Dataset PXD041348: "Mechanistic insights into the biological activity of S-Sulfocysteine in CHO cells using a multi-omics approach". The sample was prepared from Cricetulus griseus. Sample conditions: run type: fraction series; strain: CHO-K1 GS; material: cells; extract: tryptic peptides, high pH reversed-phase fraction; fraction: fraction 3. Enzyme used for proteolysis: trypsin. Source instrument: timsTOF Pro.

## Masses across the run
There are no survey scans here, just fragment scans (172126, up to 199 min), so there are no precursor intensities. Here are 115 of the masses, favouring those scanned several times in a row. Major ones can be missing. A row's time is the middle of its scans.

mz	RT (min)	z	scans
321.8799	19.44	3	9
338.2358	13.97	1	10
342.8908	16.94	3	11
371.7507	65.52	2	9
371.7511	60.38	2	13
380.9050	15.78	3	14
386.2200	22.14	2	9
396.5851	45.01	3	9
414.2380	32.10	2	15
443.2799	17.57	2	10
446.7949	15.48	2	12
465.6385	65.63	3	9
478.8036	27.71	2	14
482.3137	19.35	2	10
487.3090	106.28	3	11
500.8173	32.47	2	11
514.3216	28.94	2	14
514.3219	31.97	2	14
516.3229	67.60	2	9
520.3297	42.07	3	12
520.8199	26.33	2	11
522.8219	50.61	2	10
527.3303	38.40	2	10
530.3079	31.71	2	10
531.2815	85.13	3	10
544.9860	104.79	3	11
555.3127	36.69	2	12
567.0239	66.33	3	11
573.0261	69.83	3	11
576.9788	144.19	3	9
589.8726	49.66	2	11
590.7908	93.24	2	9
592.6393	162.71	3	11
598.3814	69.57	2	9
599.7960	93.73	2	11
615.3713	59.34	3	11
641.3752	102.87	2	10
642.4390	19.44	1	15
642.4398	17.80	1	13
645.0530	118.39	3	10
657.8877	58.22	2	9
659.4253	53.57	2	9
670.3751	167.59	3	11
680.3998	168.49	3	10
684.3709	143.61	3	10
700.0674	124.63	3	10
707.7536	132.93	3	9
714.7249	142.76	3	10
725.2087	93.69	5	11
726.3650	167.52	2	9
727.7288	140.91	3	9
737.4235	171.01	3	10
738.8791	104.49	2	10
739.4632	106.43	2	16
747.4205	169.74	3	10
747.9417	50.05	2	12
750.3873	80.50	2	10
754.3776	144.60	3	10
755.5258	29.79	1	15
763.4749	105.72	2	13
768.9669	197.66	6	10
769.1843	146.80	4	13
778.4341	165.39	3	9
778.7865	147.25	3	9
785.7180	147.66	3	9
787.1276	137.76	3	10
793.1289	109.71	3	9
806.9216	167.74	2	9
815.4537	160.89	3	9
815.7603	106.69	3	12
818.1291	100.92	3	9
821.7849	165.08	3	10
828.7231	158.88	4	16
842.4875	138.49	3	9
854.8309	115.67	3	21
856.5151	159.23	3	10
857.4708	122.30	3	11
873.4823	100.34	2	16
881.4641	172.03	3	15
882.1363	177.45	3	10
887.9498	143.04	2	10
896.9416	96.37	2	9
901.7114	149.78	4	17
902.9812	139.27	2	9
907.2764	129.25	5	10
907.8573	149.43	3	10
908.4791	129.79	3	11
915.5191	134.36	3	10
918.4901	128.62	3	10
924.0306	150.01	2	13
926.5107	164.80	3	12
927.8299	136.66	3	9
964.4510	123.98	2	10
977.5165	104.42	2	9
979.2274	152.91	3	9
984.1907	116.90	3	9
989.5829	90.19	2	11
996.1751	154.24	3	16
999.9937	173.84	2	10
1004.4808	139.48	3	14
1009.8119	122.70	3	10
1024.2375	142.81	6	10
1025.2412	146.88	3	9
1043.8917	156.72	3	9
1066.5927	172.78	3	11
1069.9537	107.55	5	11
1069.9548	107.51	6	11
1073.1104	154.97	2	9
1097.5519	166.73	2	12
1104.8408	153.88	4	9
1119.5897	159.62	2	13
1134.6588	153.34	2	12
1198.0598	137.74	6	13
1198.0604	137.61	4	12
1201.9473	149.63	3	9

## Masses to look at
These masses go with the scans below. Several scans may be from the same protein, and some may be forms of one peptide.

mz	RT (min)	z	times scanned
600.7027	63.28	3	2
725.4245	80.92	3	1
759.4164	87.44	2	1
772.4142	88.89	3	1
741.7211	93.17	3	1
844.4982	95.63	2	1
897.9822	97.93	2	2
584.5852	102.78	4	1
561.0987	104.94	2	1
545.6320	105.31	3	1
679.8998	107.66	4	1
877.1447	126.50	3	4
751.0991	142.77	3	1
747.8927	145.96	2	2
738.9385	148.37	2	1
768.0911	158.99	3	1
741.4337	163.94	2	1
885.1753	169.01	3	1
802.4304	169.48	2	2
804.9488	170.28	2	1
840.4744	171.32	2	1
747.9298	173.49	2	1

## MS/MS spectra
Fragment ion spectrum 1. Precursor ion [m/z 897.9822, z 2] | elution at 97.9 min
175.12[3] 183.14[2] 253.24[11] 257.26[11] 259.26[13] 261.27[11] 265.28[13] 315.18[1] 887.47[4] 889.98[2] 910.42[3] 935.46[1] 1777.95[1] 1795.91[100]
Peaks accounted for: y1 +R at 175.12; y8 at 935.46
Candidates:
  (+304.21)-VTQQVNPIFSDSR 60%
Protein: GMP reductase (Gmpr2, G3HDD3), if the peptide is right

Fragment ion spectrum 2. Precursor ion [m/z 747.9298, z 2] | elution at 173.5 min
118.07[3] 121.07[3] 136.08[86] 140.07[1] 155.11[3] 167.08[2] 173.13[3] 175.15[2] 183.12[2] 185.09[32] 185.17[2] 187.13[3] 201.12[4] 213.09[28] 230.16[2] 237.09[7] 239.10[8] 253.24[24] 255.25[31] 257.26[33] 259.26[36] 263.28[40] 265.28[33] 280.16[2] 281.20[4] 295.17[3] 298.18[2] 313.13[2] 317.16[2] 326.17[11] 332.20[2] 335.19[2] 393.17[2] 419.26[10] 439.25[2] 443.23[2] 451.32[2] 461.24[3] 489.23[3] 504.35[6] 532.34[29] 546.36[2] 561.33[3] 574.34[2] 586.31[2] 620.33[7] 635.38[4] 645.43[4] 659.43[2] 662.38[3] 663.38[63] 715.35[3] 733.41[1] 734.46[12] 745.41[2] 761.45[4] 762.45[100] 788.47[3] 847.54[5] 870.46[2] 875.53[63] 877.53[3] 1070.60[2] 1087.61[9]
Peaks accounted for: y2 +YL at 295.17; y5 +PDL at 620.33; y6 +I at 733.41; b1 +(+304.21)-N at 419.26; b2 +I at 532.34; b3 +M at 663.38; b4 +V at 762.45; b5 +I at 875.53; b7 +PD at 1087.61; b7-NH3 at 1070.60; a2 at 504.35; a3 at 635.38; a4 at 734.46; a5 at 847.54; int. PD at 213.09; int. IPD at 326.17; int. IPDL at 439.25; int. PDLY at 489.23; immonium Y at 136.08
Candidates:
  (+304.21)-NIMVIPDLYL 99%
Protein: Glutamate dehydrogenase 1, mitochondrial (Glud1, A0A8C2MML4)

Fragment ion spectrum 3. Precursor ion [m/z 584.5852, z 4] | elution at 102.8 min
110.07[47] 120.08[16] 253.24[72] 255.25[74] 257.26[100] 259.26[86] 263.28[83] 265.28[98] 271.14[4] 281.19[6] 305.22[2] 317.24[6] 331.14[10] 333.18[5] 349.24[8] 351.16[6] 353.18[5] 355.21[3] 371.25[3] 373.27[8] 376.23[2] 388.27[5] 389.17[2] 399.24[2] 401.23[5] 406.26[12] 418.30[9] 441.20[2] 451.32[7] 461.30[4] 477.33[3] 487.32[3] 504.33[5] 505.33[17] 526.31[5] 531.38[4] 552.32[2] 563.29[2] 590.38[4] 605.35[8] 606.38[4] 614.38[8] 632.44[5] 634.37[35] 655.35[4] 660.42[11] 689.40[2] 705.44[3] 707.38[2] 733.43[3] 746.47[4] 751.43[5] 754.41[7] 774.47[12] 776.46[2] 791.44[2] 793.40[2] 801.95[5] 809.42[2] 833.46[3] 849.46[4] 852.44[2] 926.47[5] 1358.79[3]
Peaks accounted for: y4 at 526.31; y5 +E at 655.35; y6 +V at 754.41; y8 +GD at 926.47; y9 +K(+304.21) at 1358.79; y11(2+) +PF at 801.95; b1 +(+304.21)-T at 406.26; b2 +V at 505.33; b3 +E at 634.37; b4 +V at 733.43; b7(2+) +PFK(+304.21) at 705.44; b2-H2O at 487.32; a2 at 477.33; a3 at 606.38; immonium H at 110.07; immonium F at 120.08
Candidates:
  (+304.21)-TVEVPFK(+304.21)GDVEHTIR 99%
Protein: GMP reductase (Gmpr2, G3HDD3)

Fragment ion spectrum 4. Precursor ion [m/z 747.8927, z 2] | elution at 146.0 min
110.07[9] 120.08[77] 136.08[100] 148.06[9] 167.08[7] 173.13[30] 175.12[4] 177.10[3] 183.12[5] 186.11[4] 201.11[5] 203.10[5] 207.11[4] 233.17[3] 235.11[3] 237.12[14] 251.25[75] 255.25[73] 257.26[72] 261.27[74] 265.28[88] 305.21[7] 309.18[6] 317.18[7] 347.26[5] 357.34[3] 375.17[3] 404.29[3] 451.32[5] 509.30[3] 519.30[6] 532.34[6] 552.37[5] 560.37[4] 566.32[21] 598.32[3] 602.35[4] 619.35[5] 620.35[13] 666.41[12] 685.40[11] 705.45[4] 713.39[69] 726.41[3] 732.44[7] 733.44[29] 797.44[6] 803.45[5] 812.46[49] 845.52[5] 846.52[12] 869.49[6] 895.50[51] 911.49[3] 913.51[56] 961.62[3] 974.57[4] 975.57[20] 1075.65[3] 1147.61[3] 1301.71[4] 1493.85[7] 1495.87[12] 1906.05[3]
Peaks accounted for: b2 +(+304.21)-GF at 509.30; b3 +G at 566.32; b4 +F at 713.39; b5 +V at 812.46; b6 +T at 913.51; b8 +YA at 1147.61; b6-H2O at 895.50; a4 at 685.40; immonium F at 120.08; immonium Y at 136.08
Candidates:
  (+304.21)-GFGFVTYATVE 99%
Protein: Heterogeneous nuclear ribonucleoprotein A1 (Hnrnpa1, A0A8C2M0H3)

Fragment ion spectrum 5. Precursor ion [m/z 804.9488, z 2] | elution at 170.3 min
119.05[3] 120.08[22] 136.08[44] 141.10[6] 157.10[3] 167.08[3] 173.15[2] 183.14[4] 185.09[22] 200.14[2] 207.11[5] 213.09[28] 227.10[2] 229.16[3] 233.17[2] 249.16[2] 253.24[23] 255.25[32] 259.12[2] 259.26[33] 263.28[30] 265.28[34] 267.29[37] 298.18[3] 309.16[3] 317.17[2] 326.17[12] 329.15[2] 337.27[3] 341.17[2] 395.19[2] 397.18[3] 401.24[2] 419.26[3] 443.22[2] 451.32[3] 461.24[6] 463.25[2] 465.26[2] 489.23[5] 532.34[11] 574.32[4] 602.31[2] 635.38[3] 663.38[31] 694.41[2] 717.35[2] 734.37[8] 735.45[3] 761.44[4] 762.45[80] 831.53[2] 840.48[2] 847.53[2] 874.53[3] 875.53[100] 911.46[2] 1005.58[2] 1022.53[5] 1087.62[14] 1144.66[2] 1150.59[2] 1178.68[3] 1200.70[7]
Compared with scan 2, the neutral mass is about 114.04 Da heavier. Recurring here: scan 2's b1, b2, b3, b4, b5 and b7. Moved by the same mass: that scan's y5 to 734.37 (y6 here).
Peaks accounted for: y6 at 734.37; b1 +(+304.21)-N at 419.26; b2 +I at 532.34; b3 +M at 663.38; b4 +V at 762.45; b5 +I at 875.53; b7 +PD at 1087.62; b8 +L at 1200.70; y6-NH3 at 717.35; a3 at 635.38; int. PD at 213.09; int. IPD at 326.17; int. PDLY at 489.23; immonium Y at 136.08
Candidates:
  (+304.21)-NIMVIPDLYLN 99%
Protein: Glutamate dehydrogenase 1, mitochondrial (Glud1, A0A8C2MML4)

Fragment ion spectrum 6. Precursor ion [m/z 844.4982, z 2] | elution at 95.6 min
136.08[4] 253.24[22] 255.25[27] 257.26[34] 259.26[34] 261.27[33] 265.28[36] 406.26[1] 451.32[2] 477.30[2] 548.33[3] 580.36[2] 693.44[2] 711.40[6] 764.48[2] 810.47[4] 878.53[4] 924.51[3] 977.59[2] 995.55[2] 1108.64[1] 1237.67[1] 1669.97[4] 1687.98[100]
Peaks accounted for: y1 +K(+304.21) at 451.32; y2 +E at 580.36; y3 +I at 693.44; y4 +A at 764.48; y5 +N at 878.53; y6 +V at 977.59; b1 +(+304.21)-T at 406.26; b2 +A at 477.30; b3 +A at 548.33; b4 +Y at 711.40; b5 +V at 810.47; b6 +N at 924.51; b7 +A at 995.55; b8 +I at 1108.64; b9 +E at 1237.67; prec at 1687.98; immonium Y at 136.08
Candidates:
  (+304.21)-TAAYVNAIEK(+304.21) 90%
Protein: Glutamate dehydrogenase 1, mitochondrial (Glud1, A0A8C2MML4)

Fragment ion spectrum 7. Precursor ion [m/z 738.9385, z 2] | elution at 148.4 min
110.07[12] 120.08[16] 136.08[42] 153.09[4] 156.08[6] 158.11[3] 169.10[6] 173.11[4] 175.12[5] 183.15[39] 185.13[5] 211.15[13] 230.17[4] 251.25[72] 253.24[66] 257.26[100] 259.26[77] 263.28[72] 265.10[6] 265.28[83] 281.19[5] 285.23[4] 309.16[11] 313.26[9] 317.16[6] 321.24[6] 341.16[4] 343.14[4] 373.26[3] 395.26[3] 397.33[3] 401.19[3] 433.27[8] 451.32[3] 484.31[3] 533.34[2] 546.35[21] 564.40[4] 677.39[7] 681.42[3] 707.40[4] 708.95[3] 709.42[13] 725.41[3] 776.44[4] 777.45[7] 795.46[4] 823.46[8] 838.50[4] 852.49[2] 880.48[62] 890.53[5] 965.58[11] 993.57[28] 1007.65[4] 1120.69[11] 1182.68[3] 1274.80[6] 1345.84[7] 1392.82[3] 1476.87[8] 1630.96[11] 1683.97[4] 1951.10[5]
Peaks accounted for: y5 at 484.31; b1 +(+304.21)-Q at 433.27; b2 +I at 546.35; b3 +Y at 709.42; b4 +N at 823.46; b5 +G at 880.48; b6 +I at 993.57; a3 at 681.42; a5 at 852.49; a6 at 965.58; prec at 1476.87; immonium Y at 136.08
Candidates:
  (+304.21)-QIYNGIPIIAA 99%
Protein: GMP reductase (Gmpr2, G3HDD3)

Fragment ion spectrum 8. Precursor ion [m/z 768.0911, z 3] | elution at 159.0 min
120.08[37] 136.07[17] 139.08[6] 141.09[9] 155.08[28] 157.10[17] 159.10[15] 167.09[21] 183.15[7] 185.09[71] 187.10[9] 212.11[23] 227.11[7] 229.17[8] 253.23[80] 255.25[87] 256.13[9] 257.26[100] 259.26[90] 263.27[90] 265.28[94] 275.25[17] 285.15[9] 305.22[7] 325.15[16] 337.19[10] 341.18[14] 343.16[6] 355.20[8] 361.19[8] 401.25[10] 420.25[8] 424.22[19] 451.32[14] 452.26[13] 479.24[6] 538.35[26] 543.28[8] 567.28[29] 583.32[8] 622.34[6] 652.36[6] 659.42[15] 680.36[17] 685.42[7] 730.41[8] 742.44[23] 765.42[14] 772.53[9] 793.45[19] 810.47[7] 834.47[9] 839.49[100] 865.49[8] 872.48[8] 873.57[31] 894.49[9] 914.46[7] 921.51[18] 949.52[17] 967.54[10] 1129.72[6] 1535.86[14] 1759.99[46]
Peaks accounted for: y1 +K(+304.21) at 451.32; y2 +S at 538.35; y3 +F at 685.42; y4 +G at 742.44; y5 +P at 839.49; y5(2+) at 420.25; y6 +Q at 967.54; y14 at 1759.99; y19(3+) at 730.41; b2 +(+42.01)-AA at 185.09; b3 +A at 256.13; b4 +S at 343.16; b6 +VT at 543.28; b4-H2O at 325.15; b5-H2O at 424.22; a2 at 157.10; immonium F at 120.08; tag ion at 305.22
Candidates:
  (+42.01)-AAASVTPPGSLDLLQPGFSK(+304.21) 99%
Protein: TNF receptor-associated factor (Traf2, G3IHB5)

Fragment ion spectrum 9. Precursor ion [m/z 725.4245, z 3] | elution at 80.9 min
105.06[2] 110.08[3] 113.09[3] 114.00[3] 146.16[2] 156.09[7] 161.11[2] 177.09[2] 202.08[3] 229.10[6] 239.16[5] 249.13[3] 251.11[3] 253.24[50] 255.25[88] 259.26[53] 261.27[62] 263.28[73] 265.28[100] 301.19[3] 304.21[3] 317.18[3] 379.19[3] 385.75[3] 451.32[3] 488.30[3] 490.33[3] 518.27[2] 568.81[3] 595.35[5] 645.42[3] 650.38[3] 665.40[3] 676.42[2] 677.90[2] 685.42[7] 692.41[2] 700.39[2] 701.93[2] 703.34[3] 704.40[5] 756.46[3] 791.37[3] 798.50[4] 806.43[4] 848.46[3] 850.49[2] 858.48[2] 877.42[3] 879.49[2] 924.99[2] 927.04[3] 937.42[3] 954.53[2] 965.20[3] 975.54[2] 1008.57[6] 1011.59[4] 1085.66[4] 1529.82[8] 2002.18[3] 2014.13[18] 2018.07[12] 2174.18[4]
Peaks accounted for: y1 +K(+304.21) at 451.32; y3 +PP at 645.42; y6 +NTD at 975.54; b8 at 1529.82
Candidates:
  (+304.21)-EK(+304.21)YGINTDPPK(+304.21) 85%
Protein: Splicing factor 3B subunit 6 (Sf3b6, G3GZP1)

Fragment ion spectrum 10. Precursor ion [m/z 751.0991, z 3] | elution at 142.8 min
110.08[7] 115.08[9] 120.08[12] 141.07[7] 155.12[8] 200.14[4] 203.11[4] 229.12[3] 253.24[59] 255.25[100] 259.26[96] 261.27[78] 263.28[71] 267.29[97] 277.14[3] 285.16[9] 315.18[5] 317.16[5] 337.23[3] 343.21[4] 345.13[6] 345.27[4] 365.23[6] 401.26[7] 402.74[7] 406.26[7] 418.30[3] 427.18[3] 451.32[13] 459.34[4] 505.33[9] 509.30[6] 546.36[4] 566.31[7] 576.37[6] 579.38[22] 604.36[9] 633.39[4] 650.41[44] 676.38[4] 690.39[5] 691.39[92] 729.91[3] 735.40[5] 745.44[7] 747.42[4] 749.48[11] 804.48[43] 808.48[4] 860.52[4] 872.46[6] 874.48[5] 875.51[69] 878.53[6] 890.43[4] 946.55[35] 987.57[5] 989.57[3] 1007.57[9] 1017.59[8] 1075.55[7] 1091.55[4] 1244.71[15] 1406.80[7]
Peaks accounted for: y1 +K(+304.21) at 451.32; y2 +Q at 579.38; y3 +A at 650.41; y4 +V at 749.48; y5 +E at 878.53; y6 +E at 1007.57; b1 +(+304.21)-T at 406.26; b2 +V at 505.33; b3 +A at 576.37; b4 +D at 691.39; b5 +L at 804.48; b6 +A at 875.51; b7 +A at 946.55; b8 +A at 1017.59; b10 +NL at 1244.71; y3-NH3 at 633.39; y5-H2O at 860.52
Candidates:
  (+304.21)-TVADLAAANLEEVAQK(+304.21) 99%
Protein: DNA repair protein RAD51 homolog 4 (Rad51d, G3GTU6)

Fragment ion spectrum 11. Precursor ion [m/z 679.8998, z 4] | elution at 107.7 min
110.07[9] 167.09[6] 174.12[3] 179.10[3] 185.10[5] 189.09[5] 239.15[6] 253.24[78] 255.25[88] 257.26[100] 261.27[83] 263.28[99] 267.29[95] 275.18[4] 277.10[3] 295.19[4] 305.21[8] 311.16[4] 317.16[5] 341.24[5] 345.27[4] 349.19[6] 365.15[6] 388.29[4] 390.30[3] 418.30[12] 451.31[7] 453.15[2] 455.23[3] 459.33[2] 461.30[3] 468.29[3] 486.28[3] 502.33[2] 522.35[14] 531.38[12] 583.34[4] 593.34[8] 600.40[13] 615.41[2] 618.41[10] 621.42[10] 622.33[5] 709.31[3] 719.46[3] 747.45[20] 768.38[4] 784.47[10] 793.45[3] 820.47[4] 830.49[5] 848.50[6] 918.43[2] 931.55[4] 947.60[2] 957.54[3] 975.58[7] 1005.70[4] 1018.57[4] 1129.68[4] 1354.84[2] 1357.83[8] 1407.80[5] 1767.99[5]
Peaks accounted for: y1 +K(+304.21) at 451.31; y2 +A at 522.35; y3 +V at 621.42; y6 +PEQ at 975.58; y10 at 1767.99; b1 +(+304.21)-L at 418.30; b2 +I at 531.38; b3 +S at 618.41; b4 +E at 747.45; b5 +T at 848.50; b3-H2O at 600.40; b5-H2O at 830.49; b6-H2O at 931.55; b7-H2O at 1018.57; a1 at 390.30; tag ion at 305.21
Candidates:
  (+304.21)-LISETTSIC(+57.02)K(+304.21)PEQVAK(+304.21) 99%
Protein: 3-ketodihydrosphingosine reductase (Kdsr, G3HD45)

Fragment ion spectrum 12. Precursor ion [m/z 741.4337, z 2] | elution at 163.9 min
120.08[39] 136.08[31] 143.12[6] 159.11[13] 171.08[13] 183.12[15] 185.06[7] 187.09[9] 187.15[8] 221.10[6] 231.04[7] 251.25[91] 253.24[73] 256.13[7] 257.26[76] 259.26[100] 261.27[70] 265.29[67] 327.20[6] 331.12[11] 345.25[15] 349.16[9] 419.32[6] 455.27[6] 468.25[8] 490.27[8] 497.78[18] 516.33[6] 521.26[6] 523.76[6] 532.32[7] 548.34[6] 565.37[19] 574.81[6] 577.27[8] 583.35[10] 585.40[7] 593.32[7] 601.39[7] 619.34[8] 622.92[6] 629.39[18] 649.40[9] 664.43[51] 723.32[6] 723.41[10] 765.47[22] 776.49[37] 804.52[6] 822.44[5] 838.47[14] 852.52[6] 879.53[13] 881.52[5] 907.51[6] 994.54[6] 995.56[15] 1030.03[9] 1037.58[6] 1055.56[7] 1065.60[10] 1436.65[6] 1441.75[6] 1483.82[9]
Peaks accounted for: none made
Candidates: no confident match

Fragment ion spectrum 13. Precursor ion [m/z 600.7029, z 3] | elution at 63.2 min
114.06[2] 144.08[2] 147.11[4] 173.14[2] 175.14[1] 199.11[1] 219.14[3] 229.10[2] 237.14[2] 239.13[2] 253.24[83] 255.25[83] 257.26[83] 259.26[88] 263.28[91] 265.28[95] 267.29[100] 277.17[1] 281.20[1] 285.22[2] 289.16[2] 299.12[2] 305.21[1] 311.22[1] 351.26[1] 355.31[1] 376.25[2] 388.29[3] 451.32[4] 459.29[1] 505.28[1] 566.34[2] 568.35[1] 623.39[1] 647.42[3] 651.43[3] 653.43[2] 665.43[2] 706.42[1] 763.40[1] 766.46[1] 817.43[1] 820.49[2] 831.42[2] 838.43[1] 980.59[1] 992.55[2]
Peaks accounted for: y1 +K(+304.21) at 451.32; y2 +D at 566.34; y3 +V at 665.43; y4 +T at 766.46; y6 +PE at 992.55; b1 +(+304.21)-A at 376.25; b5(2+) at 568.35; y3-H2O at 647.42; tag ion at 305.21
Candidates:
  (+304.21)-AK(+304.21)PETVDK(+304.21) 90%
Protein: 3-ketodihydrosphingosine reductase (Kdsr, G3HD45)

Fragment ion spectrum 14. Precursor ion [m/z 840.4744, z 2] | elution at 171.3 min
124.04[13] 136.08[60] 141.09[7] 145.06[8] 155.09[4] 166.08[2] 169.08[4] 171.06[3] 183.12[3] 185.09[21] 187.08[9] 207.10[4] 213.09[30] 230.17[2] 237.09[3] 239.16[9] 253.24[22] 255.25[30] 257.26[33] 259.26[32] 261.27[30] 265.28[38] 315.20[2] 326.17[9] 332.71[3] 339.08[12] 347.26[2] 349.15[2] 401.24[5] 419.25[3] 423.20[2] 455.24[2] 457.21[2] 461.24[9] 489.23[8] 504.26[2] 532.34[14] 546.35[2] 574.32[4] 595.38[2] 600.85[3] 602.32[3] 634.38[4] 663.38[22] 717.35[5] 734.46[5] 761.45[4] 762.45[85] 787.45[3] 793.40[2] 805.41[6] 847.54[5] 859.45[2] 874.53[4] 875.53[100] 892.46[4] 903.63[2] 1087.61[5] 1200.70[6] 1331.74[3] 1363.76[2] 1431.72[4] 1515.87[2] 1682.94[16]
Relative to scan 5, this peptide measures about 71.05 Da heavier. Recurring here: that scan's b1, b2, b3, b4, b5, b7 and b8. Moved by the same mass: that scan's y6 to 805.41 (y7 here).
Peaks accounted for: y7 at 805.41; b1 +(+304.21)-N at 419.25; b2 +I at 532.34; b3 +M at 663.38; b4 +V at 762.45; b5 +I at 875.53; b7 +PD at 1087.61; b8 +L at 1200.70; b9 +Y at 1363.76; a4 at 734.46; a5 at 847.54; int. PD-CO at 185.09; int. PD at 213.09; int. IPD at 326.17; int. PDLY at 489.23; int. PDLYL at 602.32; immonium Y at 136.08
Candidates:
  (+304.21)-NIMVIPDLYLNA 99%
Protein: Glutamate dehydrogenase 1, mitochondrial (Glud1, A0A8C2MML4)

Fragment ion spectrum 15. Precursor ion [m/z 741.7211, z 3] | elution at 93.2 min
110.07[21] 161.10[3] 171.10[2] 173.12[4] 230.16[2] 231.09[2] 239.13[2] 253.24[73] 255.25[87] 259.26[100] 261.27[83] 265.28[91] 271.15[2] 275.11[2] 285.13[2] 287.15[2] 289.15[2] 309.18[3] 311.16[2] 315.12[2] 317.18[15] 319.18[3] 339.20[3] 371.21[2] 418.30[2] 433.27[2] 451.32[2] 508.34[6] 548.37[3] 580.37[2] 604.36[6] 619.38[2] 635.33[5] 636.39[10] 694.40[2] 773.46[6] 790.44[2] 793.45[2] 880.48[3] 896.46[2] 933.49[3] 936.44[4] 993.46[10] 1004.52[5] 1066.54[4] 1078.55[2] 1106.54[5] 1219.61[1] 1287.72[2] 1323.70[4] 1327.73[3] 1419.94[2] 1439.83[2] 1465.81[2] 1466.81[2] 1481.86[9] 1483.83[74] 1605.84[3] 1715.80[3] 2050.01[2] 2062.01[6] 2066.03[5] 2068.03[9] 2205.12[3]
Peaks accounted for: y1 +K(+304.21) at 451.32; y2 +G at 508.34; y3 +Q at 636.39; y4 +H at 773.46; y5 +C(+57.02) at 933.49; y6 +A at 1004.52; y9 +GII at 1287.72; b1 +(+304.21)-Q at 433.27; b3 +SD at 635.33; b5 +WD at 936.44; b6 +G at 993.46; b7 +I at 1106.54; b8 +I at 1219.61; b12 at 1715.80; y3-NH3 at 619.38; a7 at 1078.55; immonium H at 110.07
Candidates:
  (+304.21)-QSDWDGIIAC(+57.02)HQGK(+304.21) 90%
Protein: WD repeat domain 36 (Wdr36, A0A8C2M152)

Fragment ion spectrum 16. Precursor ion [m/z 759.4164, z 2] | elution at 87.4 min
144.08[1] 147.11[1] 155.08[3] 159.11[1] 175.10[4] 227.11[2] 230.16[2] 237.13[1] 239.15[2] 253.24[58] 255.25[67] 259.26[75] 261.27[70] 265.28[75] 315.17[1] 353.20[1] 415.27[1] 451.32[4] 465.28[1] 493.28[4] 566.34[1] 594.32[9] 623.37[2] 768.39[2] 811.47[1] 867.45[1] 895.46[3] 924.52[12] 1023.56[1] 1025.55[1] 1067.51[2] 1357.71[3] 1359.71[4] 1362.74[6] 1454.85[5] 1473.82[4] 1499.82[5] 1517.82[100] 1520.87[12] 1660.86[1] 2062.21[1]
Peaks accounted for: y1 +K(+304.21) at 451.32; y3 +GD at 623.37; y6 +PGF at 924.52; y7 +T at 1025.55; b2 +(+304.21)-GM at 493.28; b3 +T at 594.32; b6 +PGF at 895.46; b8 +GD at 1067.51; a2 at 465.28; a3 at 566.34; prec at 1517.82
Candidates:
  (+304.21)-GMTPGFGDK(+304.21) 50%
Protein: Glutamate dehydrogenase 1, mitochondrial (Glud1, A0A8C2MML4), if the peptide is right

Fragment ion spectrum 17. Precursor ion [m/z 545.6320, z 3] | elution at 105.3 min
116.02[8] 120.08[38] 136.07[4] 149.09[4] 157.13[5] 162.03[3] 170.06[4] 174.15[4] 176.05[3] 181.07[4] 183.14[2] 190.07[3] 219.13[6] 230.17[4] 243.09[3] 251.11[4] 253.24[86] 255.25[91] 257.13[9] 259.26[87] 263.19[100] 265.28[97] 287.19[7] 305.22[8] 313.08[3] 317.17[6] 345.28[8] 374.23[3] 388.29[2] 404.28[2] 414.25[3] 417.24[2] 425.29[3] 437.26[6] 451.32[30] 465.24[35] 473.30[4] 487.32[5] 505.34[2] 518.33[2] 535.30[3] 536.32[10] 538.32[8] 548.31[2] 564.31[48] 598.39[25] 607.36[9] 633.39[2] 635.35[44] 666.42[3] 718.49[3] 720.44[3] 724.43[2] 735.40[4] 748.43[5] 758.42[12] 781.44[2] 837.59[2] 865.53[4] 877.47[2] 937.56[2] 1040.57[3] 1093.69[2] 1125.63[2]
Peaks accounted for: y1 +K(+304.21) at 451.32; y2 +F at 598.39; y3 +C(+57.02) at 758.42; b1 +(+304.21)-C(+57.02) at 465.24; b2 +V at 564.31; b3 +A at 635.35; b4 +I at 748.43; b5 +E at 877.47; a2 at 536.32; a3 at 607.36; a4 at 720.44; immonium F at 120.08
Candidates:
  (+304.21)-C(+57.02)VAIEC(+57.02)FK(+304.21) 99%
Protein: 3-ketodihydrosphingosine reductase (Kdsr, G3HD45)

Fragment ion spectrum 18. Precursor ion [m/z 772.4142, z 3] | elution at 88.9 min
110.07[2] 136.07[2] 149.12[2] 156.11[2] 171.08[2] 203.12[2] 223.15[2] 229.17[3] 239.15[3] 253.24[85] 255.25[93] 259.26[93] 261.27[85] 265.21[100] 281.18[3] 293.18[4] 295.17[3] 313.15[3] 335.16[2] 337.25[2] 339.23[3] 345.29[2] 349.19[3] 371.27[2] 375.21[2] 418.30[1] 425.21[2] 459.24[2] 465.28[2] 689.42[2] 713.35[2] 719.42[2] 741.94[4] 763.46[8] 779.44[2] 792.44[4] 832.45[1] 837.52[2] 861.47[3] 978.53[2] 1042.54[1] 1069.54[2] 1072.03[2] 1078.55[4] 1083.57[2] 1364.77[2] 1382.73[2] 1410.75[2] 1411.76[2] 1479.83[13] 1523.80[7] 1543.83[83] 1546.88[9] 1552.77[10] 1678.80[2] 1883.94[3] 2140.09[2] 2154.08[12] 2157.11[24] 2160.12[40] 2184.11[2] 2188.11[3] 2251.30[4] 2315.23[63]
Peaks accounted for: none made
Candidates: not identified

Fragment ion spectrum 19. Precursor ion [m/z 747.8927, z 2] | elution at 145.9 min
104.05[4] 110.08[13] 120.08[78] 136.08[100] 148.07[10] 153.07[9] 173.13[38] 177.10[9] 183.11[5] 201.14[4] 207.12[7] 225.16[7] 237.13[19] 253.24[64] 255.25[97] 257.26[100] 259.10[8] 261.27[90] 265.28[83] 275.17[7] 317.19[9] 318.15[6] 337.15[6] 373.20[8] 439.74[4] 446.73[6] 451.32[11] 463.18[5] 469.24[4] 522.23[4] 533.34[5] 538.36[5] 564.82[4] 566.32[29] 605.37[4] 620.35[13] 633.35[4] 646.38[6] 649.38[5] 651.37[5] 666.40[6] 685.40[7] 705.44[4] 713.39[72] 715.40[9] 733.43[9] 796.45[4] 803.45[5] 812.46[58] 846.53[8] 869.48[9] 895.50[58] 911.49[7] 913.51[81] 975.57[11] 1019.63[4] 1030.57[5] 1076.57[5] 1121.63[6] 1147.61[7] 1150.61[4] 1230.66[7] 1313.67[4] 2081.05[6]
The same precursor as scan 4 and at about the same time. Shared peaks include scan 4's b3, b4, b5, b6 and b8.
Peaks accounted for: b3 +(+304.21)-GFG at 566.32; b4 +F at 713.39; b5 +V at 812.46; b6 +T at 913.51; b7 +Y at 1076.57; b8 +A at 1147.61; b6-H2O at 895.50; b9-H2O at 1230.66; a4 at 685.40; immonium F at 120.08; immonium Y at 136.08
Candidates:
  (+304.21)-GFGFVTYATVE 98%
Protein: Heterogeneous nuclear ribonucleoprotein A1 (Hnrnpa1, A0A8C2M0H3)

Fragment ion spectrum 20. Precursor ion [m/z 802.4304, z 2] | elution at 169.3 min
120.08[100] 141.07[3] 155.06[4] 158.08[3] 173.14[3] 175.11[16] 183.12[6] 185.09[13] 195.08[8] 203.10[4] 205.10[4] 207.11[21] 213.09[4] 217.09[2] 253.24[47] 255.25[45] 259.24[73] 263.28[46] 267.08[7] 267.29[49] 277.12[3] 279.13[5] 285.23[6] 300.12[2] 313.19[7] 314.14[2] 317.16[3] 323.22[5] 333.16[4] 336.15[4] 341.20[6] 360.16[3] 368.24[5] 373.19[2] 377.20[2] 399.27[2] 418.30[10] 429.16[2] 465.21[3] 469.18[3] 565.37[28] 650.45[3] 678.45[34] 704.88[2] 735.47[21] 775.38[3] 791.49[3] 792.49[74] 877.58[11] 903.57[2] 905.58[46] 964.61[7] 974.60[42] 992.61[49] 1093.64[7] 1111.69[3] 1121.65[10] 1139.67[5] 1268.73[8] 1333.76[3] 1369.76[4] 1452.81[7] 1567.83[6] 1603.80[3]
Peaks accounted for: b1 +(+304.21)-L at 418.30; b2 +F at 565.37; b3 +I at 678.45; b4 +G at 735.47; b5 +G at 792.49; b6 +L at 905.58; b7 +S at 992.61; b8 +F at 1139.67; b9 +E at 1268.73; b10 +T at 1369.76; b7-H2O at 974.60; b11-H2O at 1452.81; a3 at 650.45; a6 at 877.58; a7 at 964.61; a8 at 1111.69; int. TT-CO at 175.11; int. TT-H2O at 185.09; int. TT at 203.10; int. FE at 277.12; immonium F at 120.08
Candidates:
  (+304.21)-LFIGGLSFETTD 99%
Protein: Heterogeneous nuclear ribonucleoprotein A1 (Hnrnpa1, A0A8C2M0H3)

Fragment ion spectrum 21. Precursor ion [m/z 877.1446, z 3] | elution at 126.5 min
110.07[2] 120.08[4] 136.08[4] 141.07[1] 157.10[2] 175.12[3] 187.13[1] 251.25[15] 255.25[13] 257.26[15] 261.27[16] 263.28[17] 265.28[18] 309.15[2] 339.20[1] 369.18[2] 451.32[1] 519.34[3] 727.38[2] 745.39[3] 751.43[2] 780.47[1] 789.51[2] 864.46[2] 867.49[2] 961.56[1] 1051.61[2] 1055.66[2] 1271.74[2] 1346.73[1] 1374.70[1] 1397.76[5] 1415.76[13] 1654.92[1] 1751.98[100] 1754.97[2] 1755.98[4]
Peaks accounted for: y1 +K(+304.21) at 451.32; y5 at 789.51; y11 at 1415.76; b4 at 780.47; b7 +TVA at 1051.61; y11-H2O at 1397.76; b5-NH3 at 864.46; immonium Y at 136.08
Candidates:
  (+304.21)-NVYVTVAYPPDTDTPGLAK(+304.21) 75%
Protein: 3-ketodihydrosphingosine reductase (Kdsr, G3HD45), if the peptide is right

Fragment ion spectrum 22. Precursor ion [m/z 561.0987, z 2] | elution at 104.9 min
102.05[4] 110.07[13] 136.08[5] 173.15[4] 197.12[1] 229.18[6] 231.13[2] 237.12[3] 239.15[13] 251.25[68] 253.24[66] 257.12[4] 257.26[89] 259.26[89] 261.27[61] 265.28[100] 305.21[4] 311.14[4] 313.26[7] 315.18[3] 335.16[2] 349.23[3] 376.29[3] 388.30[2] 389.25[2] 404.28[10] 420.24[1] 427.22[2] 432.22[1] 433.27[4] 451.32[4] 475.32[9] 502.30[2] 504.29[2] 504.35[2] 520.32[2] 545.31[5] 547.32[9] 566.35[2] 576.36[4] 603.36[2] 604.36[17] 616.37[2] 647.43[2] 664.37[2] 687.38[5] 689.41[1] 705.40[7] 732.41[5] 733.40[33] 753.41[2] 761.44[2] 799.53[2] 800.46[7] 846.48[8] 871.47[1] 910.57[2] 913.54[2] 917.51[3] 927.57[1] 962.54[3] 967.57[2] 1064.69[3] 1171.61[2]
Peaks accounted for: none made
Candidates: no reliable match

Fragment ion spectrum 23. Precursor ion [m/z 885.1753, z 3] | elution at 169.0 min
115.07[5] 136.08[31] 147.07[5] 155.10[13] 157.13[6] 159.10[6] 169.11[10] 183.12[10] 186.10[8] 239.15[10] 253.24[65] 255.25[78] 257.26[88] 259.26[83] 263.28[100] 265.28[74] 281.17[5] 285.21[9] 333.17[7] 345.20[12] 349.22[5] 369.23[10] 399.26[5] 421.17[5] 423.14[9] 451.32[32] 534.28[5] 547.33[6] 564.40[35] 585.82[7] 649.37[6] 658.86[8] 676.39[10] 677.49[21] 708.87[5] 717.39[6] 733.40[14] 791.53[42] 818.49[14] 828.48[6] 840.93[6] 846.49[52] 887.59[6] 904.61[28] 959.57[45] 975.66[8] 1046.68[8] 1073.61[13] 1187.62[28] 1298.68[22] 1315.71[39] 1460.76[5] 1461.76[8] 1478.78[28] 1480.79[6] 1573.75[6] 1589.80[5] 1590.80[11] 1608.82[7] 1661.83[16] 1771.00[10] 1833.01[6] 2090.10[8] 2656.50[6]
Peaks accounted for: y1 +K(+304.21) at 451.32; y2 +L at 564.40; y3 +L at 677.49; y4 +N at 791.53; y5 +L at 904.61; y6 +A at 975.66; y7 +A at 1046.68; b3 +(+304.21)-LEE at 676.39; b4 +G at 733.40; b5 +L at 846.49; b6 +L at 959.57; b7 +N at 1073.61; b9 +NQ at 1315.71; b10 +Y at 1478.78; b16 at 2090.10; y5-NH3 at 887.59; b5-H2O at 828.48; b9-NH3 at 1298.68; b10-H2O at 1460.76; b10-NH3 at 1461.76; b11-H2O at 1589.80; b11-NH3 at 1590.80; b12-NH3 at 1661.83; a5 at 818.49; int. QYE at 421.17; immonium Y at 136.08
Candidates:
  (+304.21)-LEEGLLNNQYEAALNLLK(+304.21) 99%
Protein: WD repeat domain 36 (Wdr36, A0A8C2M152)

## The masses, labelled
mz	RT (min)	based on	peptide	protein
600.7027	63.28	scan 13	(+304.21)-AK(+304.21)PETVDK(+304.21)	Kdsr
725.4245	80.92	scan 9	(+304.21)-EK(+304.21)YGINTDPPK(+304.21)	Sf3b6
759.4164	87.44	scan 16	(+304.21)-GMTPGFGDK(+304.21) (only a guess)	Glud1, if the peptide is right
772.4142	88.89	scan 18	not assigned	-
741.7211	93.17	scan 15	(+304.21)-QSDWDGIIAC(+57.02)HQGK(+304.21)	Wdr36
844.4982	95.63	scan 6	(+304.21)-TAAYVNAIEK(+304.21)	Glud1
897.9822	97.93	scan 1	(+304.21)-VTQQVNPIFSDSR (uncertain)	Gmpr2, if the peptide is right
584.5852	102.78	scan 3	(+304.21)-TVEVPFK(+304.21)GDVEHTIR	Gmpr2
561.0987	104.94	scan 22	not assigned	-
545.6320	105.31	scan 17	(+304.21)-C(+57.02)VAIEC(+57.02)FK(+304.21)	Kdsr
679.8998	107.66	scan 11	(+304.21)-LISETTSIC(+57.02)K(+304.21)PEQVAK(+304.21)	Kdsr
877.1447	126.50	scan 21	(+304.21)-NVYVTVAYPPDTDTPGLAK(+304.21) (uncertain)	Kdsr, if the peptide is right
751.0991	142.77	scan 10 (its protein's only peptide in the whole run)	(+304.21)-TVADLAAANLEEVAQK(+304.21)	Rad51d (rests on one peptide)
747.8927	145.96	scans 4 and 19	(+304.21)-GFGFVTYATVE	Hnrnpa1
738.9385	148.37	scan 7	(+304.21)-QIYNGIPIIAA	Gmpr2
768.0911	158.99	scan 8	(+42.01)-AAASVTPPGSLDLLQPGFSK(+304.21)	Traf2
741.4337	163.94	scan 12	not assigned	-
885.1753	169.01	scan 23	(+304.21)-LEEGLLNNQYEAALNLLK(+304.21)	Wdr36
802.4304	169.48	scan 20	(+304.21)-LFIGGLSFETTD	Hnrnpa1
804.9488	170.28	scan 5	(+304.21)-NIMVIPDLYLN	Glud1
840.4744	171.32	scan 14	(+304.21)-NIMVIPDLYLNA	Glud1
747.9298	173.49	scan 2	(+304.21)-NIMVIPDLYL	Glud1

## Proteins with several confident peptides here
- Scans 2, 5, 6 and 14: 4 peptides of Glutamate dehydrogenase 1, mitochondrial (Glud1, A0A8C2MML4). These scans cover residues 421-432 and 536-545 of its 558 residues. Scan 16 may belong here too.
- Scans 3 and 7: 2 peptides of GMP reductase (Gmpr2, G3HDD3). These scans cover residues 43-53 and 292-306 of its 348 residues. Scan 1 may belong here too.
- Scans 4, 19 and 20: 2 peptides of Heterogeneous nuclear ribonucleoprotein A1 (Hnrnpa1, A0A8C2M0H3). These scans cover residues 16-27 and 56-66 of its 373 residues.
- Scans 11, 13 and 17: 3 peptides of 3-ketodihydrosphingosine reductase (Kdsr, G3HD45). These scans cover residues 47-54, 237-252 and 323-330 of its 332 residues. Scan 21 may belong here too.
- Scans 15 and 23: 2 peptides of WD repeat domain 36 (Wdr36, A0A8C2M152). These scans cover residues 423-436 and 800-817 of its 920 residues.